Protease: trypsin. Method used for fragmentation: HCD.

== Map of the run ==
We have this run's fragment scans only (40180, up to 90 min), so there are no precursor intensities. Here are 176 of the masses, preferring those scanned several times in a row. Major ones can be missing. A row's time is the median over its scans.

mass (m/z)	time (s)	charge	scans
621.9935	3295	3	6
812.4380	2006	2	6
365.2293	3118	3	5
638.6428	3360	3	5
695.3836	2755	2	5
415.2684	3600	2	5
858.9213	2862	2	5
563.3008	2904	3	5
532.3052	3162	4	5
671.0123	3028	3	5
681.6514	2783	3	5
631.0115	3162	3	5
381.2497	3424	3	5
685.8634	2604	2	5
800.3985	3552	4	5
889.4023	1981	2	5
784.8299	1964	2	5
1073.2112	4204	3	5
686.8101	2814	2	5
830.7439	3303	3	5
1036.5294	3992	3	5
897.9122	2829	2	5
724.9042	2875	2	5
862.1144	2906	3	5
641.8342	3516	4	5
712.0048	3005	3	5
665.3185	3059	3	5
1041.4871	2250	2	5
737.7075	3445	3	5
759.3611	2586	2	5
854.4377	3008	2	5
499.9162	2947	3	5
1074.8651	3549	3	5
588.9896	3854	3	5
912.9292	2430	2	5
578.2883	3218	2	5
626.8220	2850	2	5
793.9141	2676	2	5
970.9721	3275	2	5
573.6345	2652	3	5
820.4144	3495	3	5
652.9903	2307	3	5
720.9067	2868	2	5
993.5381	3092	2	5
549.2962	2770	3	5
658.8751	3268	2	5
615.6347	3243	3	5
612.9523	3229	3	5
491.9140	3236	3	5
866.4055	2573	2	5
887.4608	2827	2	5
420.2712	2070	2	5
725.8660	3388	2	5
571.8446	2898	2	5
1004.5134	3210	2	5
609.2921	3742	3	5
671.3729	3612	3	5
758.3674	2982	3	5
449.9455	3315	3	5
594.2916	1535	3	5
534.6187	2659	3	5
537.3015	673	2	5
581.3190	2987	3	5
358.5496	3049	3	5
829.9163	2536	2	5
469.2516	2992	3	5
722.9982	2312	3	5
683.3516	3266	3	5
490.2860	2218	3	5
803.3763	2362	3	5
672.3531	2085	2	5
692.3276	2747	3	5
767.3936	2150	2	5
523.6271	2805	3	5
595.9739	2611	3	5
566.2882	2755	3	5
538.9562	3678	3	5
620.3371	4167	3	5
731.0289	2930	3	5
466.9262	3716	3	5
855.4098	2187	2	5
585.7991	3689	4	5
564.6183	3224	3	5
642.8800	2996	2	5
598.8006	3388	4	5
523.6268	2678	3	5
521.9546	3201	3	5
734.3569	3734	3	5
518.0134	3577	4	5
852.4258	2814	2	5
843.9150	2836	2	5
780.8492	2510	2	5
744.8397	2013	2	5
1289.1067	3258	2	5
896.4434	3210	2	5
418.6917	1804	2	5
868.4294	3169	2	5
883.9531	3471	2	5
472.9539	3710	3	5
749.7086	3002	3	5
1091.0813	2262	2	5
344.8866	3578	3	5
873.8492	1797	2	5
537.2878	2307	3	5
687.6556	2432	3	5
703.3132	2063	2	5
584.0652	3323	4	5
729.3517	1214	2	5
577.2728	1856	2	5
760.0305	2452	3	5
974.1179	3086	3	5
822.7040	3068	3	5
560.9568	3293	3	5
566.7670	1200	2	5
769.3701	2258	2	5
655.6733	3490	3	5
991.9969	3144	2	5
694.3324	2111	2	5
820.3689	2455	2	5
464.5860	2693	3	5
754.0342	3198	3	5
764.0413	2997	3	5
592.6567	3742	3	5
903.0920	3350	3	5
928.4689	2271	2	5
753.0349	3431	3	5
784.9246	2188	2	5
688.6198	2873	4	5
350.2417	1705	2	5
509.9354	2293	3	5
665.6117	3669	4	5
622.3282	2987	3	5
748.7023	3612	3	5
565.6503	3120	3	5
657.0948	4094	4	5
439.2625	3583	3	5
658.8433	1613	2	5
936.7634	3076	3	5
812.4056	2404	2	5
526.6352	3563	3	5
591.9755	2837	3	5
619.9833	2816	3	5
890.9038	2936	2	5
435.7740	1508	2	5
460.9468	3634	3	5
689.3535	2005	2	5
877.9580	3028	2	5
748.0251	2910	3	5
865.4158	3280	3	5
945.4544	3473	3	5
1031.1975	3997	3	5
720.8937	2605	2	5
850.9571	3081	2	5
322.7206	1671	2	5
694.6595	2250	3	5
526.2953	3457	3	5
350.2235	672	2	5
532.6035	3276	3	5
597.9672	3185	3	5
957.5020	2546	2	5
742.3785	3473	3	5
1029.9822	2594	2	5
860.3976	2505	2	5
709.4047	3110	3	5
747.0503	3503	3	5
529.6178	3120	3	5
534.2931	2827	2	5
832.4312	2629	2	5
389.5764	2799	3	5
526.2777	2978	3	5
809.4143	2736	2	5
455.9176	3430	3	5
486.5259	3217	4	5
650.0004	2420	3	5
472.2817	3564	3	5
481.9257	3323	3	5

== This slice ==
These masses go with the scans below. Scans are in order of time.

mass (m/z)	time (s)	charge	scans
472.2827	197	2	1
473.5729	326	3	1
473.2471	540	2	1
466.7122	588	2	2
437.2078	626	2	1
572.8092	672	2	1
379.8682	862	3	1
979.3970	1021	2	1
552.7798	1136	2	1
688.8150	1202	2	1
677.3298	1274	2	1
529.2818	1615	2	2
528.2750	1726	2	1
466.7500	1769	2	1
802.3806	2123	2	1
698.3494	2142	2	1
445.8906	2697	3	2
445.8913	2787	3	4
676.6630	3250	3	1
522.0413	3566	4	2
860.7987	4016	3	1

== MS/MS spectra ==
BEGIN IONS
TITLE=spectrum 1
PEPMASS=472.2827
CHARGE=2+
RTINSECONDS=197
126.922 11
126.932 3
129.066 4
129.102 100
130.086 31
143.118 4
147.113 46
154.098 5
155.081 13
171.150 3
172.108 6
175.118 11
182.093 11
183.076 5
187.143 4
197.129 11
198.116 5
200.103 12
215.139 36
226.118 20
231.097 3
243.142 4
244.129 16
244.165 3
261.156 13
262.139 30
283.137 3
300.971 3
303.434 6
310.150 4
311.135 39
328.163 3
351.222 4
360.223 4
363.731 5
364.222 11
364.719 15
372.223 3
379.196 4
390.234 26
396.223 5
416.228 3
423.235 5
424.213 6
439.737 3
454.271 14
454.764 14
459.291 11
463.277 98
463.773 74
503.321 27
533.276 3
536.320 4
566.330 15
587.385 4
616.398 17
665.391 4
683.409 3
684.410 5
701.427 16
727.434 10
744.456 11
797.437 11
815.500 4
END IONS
Annotation: y1 147.113, y2 262.139, y3 390.234, y4 503.321, y5 616.398, y6 744.456, y7 815.500, b2 200.103, b3 328.163, b7 797.437, y1-H2O 129.102, y1-NH3 130.086, y2-H2O 244.129, y3-H2O 372.223, y6-NH3 727.434, y6-H2O++ 363.731, y6-NH3++ 364.222, b2-H2O 182.093, b2-NH3 183.076, b3-H2O 310.150, b3-NH3 311.135, b4-H2O 423.235, b4-NH3 424.213, b5-H2O 536.320, b6-NH3 665.391, a2 172.108, precursor-H2O++ 463.277, precursor-NH3++ 463.773
Ranked matches:
  QAQIIKDK, probability 0.99

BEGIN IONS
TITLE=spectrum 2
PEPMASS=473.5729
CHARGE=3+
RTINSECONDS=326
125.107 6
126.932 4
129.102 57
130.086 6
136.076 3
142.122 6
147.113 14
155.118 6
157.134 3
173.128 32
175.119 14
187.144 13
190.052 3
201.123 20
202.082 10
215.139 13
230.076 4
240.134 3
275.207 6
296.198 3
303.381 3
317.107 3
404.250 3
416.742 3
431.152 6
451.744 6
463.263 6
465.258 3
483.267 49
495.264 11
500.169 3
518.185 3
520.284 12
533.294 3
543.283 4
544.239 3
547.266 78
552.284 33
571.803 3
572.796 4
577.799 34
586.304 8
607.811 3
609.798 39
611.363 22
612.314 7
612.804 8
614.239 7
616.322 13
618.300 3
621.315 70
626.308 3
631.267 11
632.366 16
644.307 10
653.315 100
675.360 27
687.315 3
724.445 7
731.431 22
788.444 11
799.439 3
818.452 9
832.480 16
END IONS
Annotation: y1 175.119, y4 547.266, y5 675.360, y6 788.444, y7++ 451.744, y8++ 495.264, y9++ 552.284, y10++ 609.798, y11++ 653.315, b2 201.123, b6 631.267, y4-CH4SO 483.267, y5-CH4SO 611.363, y6-CH4SO 724.445, y8-CH4SO++ 463.263, y9-CH4SO++ 520.284, y9-H2O++ 543.283, y10-CH4SO++ 577.799, y11-CH4SO++ 621.315, y11-H2O++ 644.307, b6-NH3 614.239, a2 173.128, int(NS) 202.082, int(DN) 230.076, int(SDN) 317.107, int(DNSN) 431.152
Ranked matches:
  LSDNSNIKPQM[Oxidation]R, probability 0.99

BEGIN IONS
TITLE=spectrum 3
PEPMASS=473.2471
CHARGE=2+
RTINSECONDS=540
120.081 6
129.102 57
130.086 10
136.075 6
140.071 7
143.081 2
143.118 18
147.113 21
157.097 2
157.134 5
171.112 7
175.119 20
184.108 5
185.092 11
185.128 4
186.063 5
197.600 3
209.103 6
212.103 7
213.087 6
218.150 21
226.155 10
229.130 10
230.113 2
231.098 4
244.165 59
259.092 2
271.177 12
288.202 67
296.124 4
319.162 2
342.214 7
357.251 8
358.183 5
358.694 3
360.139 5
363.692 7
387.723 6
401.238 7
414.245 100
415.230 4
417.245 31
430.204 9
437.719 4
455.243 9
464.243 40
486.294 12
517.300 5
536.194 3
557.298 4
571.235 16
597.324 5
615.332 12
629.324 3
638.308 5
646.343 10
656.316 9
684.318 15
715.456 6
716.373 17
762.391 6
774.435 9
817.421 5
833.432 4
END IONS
Annotation: y1 147.113, y2 244.165, y3 357.251, y4 486.294, y5 615.332, y6 716.373, y6++ 358.694, y7 817.421, b2 230.113, y1-H2O 129.102, y1-NH3 130.086, y2-H2O 226.155, y5-H2O 597.324, b2-H2O 212.103, b2-NH3 213.087, b5-H2O 571.235, b6-H2O 684.318, precursor-H2O++ 464.243, int(TEE) 360.139
Ranked matches:
  QTTEELPK, probability 0.99

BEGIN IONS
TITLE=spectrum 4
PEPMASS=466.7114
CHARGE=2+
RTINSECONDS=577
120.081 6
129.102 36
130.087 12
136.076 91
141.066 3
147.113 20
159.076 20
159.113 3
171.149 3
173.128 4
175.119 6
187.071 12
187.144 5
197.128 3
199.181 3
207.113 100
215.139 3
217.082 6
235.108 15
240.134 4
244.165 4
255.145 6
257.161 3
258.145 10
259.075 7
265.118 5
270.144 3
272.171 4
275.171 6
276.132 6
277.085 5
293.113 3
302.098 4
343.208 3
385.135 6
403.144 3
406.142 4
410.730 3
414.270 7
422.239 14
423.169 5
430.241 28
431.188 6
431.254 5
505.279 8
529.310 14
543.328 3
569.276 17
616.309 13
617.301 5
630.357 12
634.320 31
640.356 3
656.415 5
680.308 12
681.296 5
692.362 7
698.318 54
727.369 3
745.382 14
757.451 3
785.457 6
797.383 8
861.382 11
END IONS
Annotation: y1 147.113, y2 275.171, y3 422.239, y4 569.276, y5 698.318, y6 861.382, b2 235.108, y1-H2O 129.102, y1-NH3 130.087, y2-H2O 257.161, y2-NH3 258.145, y4-CH4SO 505.279, y5-CH4SO 634.320, y5-H2O 680.308, y5-NH3 681.296, y6-CH4SO 797.383, a2 207.113, int(EM[Oxidation]-H2O) 259.075, int(YE-CO) 265.118, int(FQ) 276.132, int(EM[Oxidation]) 277.085, int(YE) 293.113, int(M[Oxidation]FQ) 423.169, imm. F 120.081, imm. Y 136.076
Ranked matches:
  AYEM[Oxidation]FQK, probability 0.99

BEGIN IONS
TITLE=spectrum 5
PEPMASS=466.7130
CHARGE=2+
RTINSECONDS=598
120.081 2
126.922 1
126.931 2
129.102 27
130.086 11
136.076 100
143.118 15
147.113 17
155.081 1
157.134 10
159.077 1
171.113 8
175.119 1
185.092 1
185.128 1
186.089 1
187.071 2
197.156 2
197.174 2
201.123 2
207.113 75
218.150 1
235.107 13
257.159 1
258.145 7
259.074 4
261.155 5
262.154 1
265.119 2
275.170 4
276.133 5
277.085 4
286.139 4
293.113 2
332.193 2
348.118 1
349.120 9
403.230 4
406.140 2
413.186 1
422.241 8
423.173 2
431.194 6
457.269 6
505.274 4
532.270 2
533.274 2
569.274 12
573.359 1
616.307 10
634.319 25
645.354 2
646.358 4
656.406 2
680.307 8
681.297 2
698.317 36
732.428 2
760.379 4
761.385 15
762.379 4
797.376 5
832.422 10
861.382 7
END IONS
The same precursor as scan 4 and at about the same time. Shared peaks include that scan's b2, y1, y2, y3, y4, y5 and y6.
Annotation: y1 147.113, y2 275.170, y3 422.241, y4 569.274, y5 698.317, y6 861.382, y6++ 431.194, b2 235.107, y1-H2O 129.102, y1-NH3 130.086, y2-H2O 257.159, y2-NH3 258.145, y4-CH4SO 505.274, y5-CH4SO 634.319, y5-H2O 680.307, y5-NH3 681.297, a2 207.113, int(EM[Oxidation]-H2O) 259.074, int(YE-CO) 265.119, int(FQ) 276.133, int(EM[Oxidation]) 277.085, int(YE) 293.113, imm. F 120.081, imm. Y 136.076
Ranked matches:
  AYEM[Oxidation]FQK, probability 0.99

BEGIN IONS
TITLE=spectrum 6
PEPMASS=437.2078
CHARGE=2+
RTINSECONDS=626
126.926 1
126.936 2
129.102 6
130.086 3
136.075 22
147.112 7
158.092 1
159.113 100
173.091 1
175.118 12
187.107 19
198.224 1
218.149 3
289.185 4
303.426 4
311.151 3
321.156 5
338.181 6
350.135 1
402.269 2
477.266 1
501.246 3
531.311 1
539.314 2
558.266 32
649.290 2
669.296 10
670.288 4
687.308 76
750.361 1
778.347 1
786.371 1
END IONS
Annotation: y1 175.118, y2 338.181, y3 501.246, y4 558.266, y5 687.308, y6 786.371, b2 187.107, y1-NH3 158.092, y2-NH3 321.156, y5-H2O 669.296, y5-NH3 670.288, a2 159.113, int(EGY) 350.135, imm. Y 136.075
Ranked matches:
  SVEGYYR, probability 0.98
Apparently also in the isolation window: AEREYEEIAAK/3 at m/z 436.89, with y1 147.112, y2 218.149, y3 289.185, y4 402.269, y5 531.311, b5 649.290

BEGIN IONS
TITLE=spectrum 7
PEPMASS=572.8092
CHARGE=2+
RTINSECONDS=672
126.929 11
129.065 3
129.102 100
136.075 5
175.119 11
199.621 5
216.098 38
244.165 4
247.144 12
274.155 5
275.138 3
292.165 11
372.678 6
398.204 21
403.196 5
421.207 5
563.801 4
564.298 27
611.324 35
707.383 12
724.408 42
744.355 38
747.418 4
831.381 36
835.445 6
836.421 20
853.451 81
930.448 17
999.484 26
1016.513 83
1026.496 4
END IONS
Annotation: y4 398.204, y6 611.324, y7 724.408, y8 853.451, y9 1016.513, b2 292.165, b3 421.207, b6 747.418, y7-NH3 707.383, y8-H2O 835.445, y8-NH3 836.421, y9-NH3 999.484, b2-H2O 274.155, b2-NH3 275.138, b3-H2O 403.196, precursor-H2O++ 563.801, precursor-NH3++ 564.298, imm. Y 136.075
Ranked matches:
  KYELGRPPAN, probability 0.99

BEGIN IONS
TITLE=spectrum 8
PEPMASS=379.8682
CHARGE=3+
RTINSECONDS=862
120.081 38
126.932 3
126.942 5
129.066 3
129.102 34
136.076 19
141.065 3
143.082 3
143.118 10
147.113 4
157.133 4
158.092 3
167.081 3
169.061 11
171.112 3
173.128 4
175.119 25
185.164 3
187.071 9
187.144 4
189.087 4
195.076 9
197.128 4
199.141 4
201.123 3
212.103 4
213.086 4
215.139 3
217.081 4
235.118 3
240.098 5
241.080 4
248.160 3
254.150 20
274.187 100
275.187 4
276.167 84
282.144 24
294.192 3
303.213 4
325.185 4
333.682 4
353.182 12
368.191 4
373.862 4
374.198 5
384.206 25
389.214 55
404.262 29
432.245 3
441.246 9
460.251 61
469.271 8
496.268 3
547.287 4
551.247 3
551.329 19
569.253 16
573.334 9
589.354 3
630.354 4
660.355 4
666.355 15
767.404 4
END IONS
Annotation: y1 175.119, y2 276.167, y3 404.262, y4 551.329, y5 666.355, y5++ 333.682, y6 767.404, y6++ 384.206, y1-NH3 158.092, y8-H2O++ 496.268, b2-H2O 240.098, b2-NH3 241.080, b3-H2O 353.182, b5-H2O 569.253, precursor-H2O+++ 373.862, imm. F 120.081, precursor-H2O+++ isotope 374.198
Ranked matches:
  QELTDFKTR, probability 0.99

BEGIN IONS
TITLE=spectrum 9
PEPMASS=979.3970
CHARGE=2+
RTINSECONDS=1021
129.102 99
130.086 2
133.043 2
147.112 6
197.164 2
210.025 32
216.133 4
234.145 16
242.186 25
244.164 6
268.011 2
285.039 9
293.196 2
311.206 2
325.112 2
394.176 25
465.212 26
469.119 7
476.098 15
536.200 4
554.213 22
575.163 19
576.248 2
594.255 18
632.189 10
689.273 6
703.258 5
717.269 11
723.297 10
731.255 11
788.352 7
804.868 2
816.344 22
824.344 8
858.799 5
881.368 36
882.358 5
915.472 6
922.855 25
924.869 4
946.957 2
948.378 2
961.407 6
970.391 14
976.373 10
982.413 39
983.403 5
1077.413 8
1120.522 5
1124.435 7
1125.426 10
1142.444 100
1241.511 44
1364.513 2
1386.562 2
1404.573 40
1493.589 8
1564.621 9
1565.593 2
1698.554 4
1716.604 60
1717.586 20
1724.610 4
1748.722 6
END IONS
Annotation: no ion series assigned
Ranked matches: no peptide assigned

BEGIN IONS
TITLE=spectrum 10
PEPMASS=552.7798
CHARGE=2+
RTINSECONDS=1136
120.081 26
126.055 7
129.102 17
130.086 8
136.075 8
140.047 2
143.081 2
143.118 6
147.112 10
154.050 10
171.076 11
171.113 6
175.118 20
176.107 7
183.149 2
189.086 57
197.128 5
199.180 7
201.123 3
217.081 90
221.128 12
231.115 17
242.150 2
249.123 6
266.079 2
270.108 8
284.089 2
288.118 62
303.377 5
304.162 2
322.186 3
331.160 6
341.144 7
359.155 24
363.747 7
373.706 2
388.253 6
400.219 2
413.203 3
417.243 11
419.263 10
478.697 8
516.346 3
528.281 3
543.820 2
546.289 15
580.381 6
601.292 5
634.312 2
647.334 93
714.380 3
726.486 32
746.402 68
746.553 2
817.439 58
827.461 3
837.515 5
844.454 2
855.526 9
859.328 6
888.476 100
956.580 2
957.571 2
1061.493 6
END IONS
Annotation: y1 175.118, y2 304.162, y3 417.243, y4 546.289, y5 647.334, y6 746.402, y6++ 373.706, y7 817.439, y8 888.476, b2 217.081, b3 288.118, b4 359.155, y3-NH3 400.219, y4-H2O 528.281, b3-H2O 270.108, b4-H2O 341.144, a2 189.086, a4 331.160, int(AA) 143.081, int(AV-CO) 143.118, int(AV) 171.113, int(VT) 201.123, int(AAV) 242.150
Ranked matches:
  SEAAVTELER, probability 0.99

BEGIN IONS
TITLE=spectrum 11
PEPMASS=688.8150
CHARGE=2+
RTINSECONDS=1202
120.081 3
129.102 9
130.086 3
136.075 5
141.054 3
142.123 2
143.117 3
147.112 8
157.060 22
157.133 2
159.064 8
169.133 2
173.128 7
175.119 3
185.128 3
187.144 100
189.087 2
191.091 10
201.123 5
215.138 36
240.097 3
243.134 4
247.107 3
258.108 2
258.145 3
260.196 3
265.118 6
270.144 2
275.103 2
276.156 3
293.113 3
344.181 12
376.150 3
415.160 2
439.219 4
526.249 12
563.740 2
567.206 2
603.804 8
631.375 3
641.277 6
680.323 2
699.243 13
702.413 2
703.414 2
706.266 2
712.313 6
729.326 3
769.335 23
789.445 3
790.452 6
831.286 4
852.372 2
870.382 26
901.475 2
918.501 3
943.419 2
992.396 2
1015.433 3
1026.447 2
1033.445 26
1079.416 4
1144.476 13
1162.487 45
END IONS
Annotation: no ion series assigned
Ranked matches: no reliable match

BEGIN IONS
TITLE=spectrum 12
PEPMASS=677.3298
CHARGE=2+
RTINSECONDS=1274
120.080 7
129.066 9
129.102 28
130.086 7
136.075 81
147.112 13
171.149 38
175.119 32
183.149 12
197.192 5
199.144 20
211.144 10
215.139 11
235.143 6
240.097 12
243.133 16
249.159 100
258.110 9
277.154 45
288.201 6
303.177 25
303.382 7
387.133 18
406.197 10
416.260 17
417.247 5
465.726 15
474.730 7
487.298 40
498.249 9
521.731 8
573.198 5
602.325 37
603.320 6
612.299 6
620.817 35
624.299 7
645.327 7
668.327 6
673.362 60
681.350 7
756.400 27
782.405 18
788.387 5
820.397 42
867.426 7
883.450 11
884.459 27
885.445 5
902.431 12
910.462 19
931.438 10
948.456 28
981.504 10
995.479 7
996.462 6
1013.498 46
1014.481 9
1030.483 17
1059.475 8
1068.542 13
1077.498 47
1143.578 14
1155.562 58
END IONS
Annotation: y1 175.119, y2 303.177, y3 416.260, y4 487.298, y5 602.325, y6 673.362, y7 820.397, y8 948.456, y8++ 474.730, y9 1077.498, b2 277.154, b3 406.197, y7-CH4SO 756.400, y8-CH4SO 884.459, y8-H2O++ 465.726, y9-CH4SO 1013.498, a2 249.159, precursor-CH4SO++ 645.327, precursor-H2O++ 668.327, int(LE-CO) 215.139, int(EQ-H2O) 240.097, int(LE) 243.133, int(EQ) 258.110, imm. Y 136.075
Ranked matches:
  YLEQM[Oxidation]ADAIQR, probability 0.99
Apparently also in the isolation window: VVSSAQTTYELR/2 at m/z 677.35, with b2 199.144, y2 288.201, y3 417.247, y6 782.405, y7 910.462, y8 981.504, y10 1155.562

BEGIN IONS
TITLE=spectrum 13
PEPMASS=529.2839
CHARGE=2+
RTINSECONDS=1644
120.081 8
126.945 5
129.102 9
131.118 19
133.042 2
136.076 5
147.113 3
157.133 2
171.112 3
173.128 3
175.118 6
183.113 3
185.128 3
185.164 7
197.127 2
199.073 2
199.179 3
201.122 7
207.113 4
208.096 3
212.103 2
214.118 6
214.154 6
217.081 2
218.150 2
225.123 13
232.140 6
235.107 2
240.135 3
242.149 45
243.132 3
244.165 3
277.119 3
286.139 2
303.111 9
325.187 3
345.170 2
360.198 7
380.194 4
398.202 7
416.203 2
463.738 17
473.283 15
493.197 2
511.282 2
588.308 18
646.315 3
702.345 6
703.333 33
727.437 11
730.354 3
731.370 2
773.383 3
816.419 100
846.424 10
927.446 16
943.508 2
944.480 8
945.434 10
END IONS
Annotation: y1 175.118, y2 232.140, y3 360.198, y4 473.283, y5 588.308, y6 703.333, y7 816.419, y8 944.480, b2 242.149, y8-NH3 927.446, y8-H2O++ 463.738, b2-NH3 225.123, a2 214.154
Ranked matches:
  IQIDDLQGR, probability 0.99
Apparently also in the isolation window: LGDASYSFAK/2 at m/z 529.76, with y1 147.113, b2 171.112, y2 218.150, b3 286.139, y6 702.345, y7 773.383, y9 945.434

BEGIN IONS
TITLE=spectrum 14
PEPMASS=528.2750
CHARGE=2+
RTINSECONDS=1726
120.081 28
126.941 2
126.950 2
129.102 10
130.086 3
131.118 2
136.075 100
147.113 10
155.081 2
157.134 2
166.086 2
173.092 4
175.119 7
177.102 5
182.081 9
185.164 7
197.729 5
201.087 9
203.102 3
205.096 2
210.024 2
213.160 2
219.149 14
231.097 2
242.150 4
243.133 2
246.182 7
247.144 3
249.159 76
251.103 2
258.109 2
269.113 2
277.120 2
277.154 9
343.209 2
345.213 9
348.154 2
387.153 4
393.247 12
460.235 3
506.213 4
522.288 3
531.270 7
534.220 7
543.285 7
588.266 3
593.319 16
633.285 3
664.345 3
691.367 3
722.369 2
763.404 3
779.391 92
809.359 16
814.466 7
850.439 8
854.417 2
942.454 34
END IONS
Annotation: y1 147.113, y2 246.182, y3 393.247, y4 522.288, y5 593.319, y6 722.369, y7 779.391, y8 942.454, b2 277.154, y1-H2O 129.102, y1-NH3 130.086, a2 249.159, int(EA-CO) 173.092, int(EA) 201.087, int(FV-CO) 219.149, int(FV) 247.144, int(GEA) 258.109, int(AEF) 348.154, int(GEAE) 387.153, imm. F 120.081, imm. Y 136.075
Ranked matches:
  LYGEAEFVK, probability 0.99

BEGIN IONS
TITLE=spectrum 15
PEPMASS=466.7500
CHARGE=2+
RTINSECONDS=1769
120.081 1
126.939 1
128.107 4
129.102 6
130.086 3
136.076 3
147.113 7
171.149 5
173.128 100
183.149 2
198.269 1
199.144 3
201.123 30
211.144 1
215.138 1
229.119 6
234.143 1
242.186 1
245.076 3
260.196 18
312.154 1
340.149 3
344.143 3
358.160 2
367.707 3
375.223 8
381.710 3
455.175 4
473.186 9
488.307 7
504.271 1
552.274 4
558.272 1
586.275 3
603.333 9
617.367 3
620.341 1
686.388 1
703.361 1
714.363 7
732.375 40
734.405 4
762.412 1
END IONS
Annotation: y1 147.113, y2 260.196, y3 375.223, y4 488.307, y5 603.333, y6 732.375, b2 201.123, b5 558.272, y1-H2O 129.102, y1-NH3 130.086, y2-H2O 242.186, y6-H2O 714.363, b3-H2O 312.154, a2 173.128, int(DI) 229.119, int(ED) 245.076, int(IED-H2O) 340.149, int(DID) 344.143, int(IED) 358.160, int(EDID) 473.186
Ranked matches:
  SIEDIDLK, probability 0.95

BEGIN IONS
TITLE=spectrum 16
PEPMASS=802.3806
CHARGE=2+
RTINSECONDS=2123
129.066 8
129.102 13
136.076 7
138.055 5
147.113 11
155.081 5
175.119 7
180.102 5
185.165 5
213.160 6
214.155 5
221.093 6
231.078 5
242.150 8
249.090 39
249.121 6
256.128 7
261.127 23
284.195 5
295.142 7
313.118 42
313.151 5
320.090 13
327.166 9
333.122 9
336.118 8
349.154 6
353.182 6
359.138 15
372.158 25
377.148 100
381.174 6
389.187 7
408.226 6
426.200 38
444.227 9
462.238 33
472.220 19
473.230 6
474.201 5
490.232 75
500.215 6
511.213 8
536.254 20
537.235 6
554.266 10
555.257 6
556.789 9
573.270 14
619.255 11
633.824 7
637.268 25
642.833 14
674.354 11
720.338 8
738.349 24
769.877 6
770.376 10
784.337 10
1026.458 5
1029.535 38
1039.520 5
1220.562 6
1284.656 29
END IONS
Annotation: y1 147.113, y9 1029.535, y12 1284.656, y12++ 642.833, b3 320.090, y1-H2O 129.102, y10-H2O++ 556.789, y12-H2O++ 633.824, b6-CH4SO 511.213, precursor-CH4SO++ 770.376
Ranked matches:
  DGM[Oxidation]PGTPSQAEWLAK, probability 0.30

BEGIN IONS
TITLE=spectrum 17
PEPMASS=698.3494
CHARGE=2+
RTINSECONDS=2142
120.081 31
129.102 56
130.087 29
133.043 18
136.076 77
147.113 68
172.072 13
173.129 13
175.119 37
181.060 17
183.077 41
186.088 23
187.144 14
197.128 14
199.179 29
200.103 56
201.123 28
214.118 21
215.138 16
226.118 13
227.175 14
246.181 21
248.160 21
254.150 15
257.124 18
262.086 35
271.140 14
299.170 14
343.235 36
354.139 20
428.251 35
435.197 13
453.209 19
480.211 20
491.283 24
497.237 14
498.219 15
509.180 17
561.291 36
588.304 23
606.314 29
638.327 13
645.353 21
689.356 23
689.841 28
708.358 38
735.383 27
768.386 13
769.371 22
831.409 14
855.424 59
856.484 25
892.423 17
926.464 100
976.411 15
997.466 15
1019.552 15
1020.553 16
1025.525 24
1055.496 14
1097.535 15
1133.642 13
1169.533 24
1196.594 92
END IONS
Annotation: y1 147.113, y2 246.181, y5 561.291, y6 708.358, y7 855.424, y8 926.464, y9 1025.525, y11 1196.594, b2 200.103, b3 257.124, b9 892.423, y1-H2O 129.102, y1-NH3 130.087, b2-NH3 183.077, b4-NH3 354.139, b5-NH3 453.209, precursor-NH3++ 689.841, int(GN) 172.072, int(QG) 186.088, int(NV) 214.118, int(GNV) 271.140, imm. F 120.081
Ranked matches:
  AQGNVAFFGEEVK, probability 0.99

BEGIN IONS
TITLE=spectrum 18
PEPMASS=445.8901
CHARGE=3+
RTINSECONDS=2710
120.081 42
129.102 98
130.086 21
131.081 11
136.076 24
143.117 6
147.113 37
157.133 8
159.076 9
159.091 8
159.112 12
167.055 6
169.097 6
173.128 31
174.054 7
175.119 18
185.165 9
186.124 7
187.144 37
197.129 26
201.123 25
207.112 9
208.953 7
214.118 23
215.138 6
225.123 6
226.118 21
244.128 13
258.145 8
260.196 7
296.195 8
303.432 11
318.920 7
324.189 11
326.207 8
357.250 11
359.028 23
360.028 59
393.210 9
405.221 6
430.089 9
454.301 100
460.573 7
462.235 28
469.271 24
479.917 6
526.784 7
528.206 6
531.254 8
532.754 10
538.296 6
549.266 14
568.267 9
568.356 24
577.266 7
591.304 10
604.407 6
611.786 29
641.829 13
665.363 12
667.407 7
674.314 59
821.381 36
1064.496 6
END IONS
Annotation: y1 147.113, y3 462.235, y4 577.266, y5 674.314, y6 821.381, y8 1064.496, y8++ 532.754, y9++ 568.267, y10++ 611.786, b2 201.123, b5++ 258.145, y1-H2O 129.102, y1-NH3 130.086, a2 173.128, int(PDWE) 528.206, imm. F 120.081, imm. W 159.091
Ranked matches:
  LSADKFPDWEK, probability 0.99

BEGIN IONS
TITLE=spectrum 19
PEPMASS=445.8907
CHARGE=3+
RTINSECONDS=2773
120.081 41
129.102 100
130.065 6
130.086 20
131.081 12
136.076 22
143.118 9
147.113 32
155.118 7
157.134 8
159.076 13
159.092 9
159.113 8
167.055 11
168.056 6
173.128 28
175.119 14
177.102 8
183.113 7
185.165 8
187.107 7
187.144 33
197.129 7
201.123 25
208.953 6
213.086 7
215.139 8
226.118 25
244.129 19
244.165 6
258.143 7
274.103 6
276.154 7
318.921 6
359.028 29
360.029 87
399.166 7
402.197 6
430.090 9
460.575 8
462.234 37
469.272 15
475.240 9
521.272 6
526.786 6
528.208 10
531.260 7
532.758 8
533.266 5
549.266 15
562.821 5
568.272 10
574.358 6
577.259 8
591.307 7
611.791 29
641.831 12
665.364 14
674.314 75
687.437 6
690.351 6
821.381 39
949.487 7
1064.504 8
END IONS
Same precursor as scan 18. Shared peaks include scan 18's y3, y4, y5, y6, y8, y8++, y9++ and y10++.
Annotation: y1 147.113, y2 276.154, y3 462.234, y4 577.259, y5 674.314, y6 821.381, y7 949.487, y7++ 475.240, y8 1064.504, y8++ 532.758, y9++ 568.272, y10++ 611.791, b2 201.123, b5++ 258.143, y1-H2O 129.102, y1-NH3 130.086, b2-H2O 183.113, a2 173.128, a3 244.165, int(SA-CO) 131.081, int(SA) 159.076, int(PD) 213.086, int(DK) 244.129, int(SAD) 274.103, int(PDW) 399.166, int(SADK) 402.197, int(PDWE) 528.208, imm. F 120.081, imm. W 159.092
Ranked matches:
  LSADKFPDWEK, probability 0.99

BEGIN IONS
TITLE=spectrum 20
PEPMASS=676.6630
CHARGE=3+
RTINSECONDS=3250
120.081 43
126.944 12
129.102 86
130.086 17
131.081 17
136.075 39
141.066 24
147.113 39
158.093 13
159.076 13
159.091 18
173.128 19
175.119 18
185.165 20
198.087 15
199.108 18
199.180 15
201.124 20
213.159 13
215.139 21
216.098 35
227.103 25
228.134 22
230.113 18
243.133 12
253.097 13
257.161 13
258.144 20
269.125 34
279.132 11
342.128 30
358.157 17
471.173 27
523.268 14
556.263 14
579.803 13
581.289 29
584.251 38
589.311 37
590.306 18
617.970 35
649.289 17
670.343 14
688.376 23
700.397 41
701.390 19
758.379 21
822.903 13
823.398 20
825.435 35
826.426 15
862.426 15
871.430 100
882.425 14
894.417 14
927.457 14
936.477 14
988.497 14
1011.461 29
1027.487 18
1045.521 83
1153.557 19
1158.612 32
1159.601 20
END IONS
Annotation: y1 147.113, y4 589.311, y5 688.376, y6 825.435, y7 988.497, y8 1045.521, y8++ 523.268, y9 1158.612, y9++ 579.803, y12++ 758.379, y13++ 822.903, y14++ 871.430, y14+++ 581.289, b2 159.076, y1-H2O 129.102, y1-NH3 130.086, y2-H2O 257.161, y2-NH3 258.144, y14-H2O++ 862.426, b2-H2O 141.066, b3-H2O 269.125, a2 131.081, int(PED) 342.128, int(PEDE) 471.173, int(PEDEL) 584.251, imm. Y 136.075, imm. W 159.091, y13++ isotope 823.398
Ranked matches:
  ASQPEDELIGYHVWQQK, probability 0.99

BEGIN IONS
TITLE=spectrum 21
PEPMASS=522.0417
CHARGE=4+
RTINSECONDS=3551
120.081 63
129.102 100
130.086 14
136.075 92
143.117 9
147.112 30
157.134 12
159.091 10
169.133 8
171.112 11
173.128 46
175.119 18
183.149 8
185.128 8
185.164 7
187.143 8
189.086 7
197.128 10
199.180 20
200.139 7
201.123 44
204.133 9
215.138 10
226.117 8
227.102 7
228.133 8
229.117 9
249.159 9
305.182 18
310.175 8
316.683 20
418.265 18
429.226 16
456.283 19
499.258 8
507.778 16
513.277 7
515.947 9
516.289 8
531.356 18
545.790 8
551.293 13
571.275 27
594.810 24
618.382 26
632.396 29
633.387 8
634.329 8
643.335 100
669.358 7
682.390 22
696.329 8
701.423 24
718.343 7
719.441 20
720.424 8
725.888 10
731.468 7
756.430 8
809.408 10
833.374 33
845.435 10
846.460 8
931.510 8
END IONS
Annotation: y1 175.119, y5++ 316.683, y9++ 507.778, y10++ 551.293, y11++ 594.810, y12++ 643.335, y12+++ 429.226, b2 200.139, b7 701.423, y9-NH3++ 499.258, y12-H2O++ 634.329, imm. F 120.081
Ranked matches:
  AKTVSTLVPSSPGIDGRPFR, probability 0.90

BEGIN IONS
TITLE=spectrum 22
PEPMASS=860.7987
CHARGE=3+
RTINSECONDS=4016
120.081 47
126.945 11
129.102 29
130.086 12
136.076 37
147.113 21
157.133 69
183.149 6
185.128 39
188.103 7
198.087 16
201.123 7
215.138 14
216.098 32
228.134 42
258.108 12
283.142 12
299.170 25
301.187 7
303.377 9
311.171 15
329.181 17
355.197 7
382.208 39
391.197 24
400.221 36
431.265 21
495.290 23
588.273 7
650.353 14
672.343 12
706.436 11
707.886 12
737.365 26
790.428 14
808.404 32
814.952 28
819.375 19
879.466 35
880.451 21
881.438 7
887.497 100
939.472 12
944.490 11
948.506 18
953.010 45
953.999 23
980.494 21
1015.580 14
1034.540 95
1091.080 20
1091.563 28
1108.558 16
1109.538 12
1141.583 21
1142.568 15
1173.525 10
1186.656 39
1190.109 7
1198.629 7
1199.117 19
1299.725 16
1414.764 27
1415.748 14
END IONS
Annotation: y1 147.113, y8 887.497, y11 1186.656, y13 1414.764, y13++ 707.886, y15++ 814.952, y16++ 879.466, y17++ 953.010, y18++ 1034.540, y19++ 1091.080, y21++ 1198.629, b2 185.128, b3 299.170, b4 400.221, b17++ 944.490, y1-H2O 129.102, y1-NH3 130.086, y21-NH3++ 1190.109, b4-H2O 382.208, b5-H2O 495.290, a2 157.133, int(NT-CO) 188.103, int(NT-H2O) 198.087, int(TL) 215.138, int(NT) 216.098, int(LN) 228.134, int(LNT-H2O) 311.171, int(LNT) 329.181, imm. F 120.081, imm. Y 136.076
Ranked matches:
  ALNTLYFETIDLGNKPPYVANVK, probability 0.99

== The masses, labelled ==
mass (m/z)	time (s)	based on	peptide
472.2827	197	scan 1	QAQIIKDK
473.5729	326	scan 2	LSDNSNIKPQM[Oxidation]R
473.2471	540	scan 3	QTTEELPK
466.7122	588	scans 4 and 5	AYEM[Oxidation]FQK
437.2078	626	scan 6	SVEGYYR
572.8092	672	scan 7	KYELGRPPAN
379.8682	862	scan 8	QELTDFKTR
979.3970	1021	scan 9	unassigned
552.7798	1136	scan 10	SEAAVTELER
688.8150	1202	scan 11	unassigned
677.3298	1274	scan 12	YLEQM[Oxidation]ADAIQR
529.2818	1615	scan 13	IQIDDLQGR
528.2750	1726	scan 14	LYGEAEFVK
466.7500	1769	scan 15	SIEDIDLK
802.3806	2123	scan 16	DGM[Oxidation]PGTPSQAEWLAK (only a guess)
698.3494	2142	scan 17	AQGNVAFFGEEVK
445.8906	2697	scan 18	LSADKFPDWEK
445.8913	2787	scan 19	LSADKFPDWEK
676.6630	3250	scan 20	ASQPEDELIGYHVWQQK
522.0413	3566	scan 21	AKTVSTLVPSSPGIDGRPFR
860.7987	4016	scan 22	ALNTLYFETIDLGNKPPYVANVK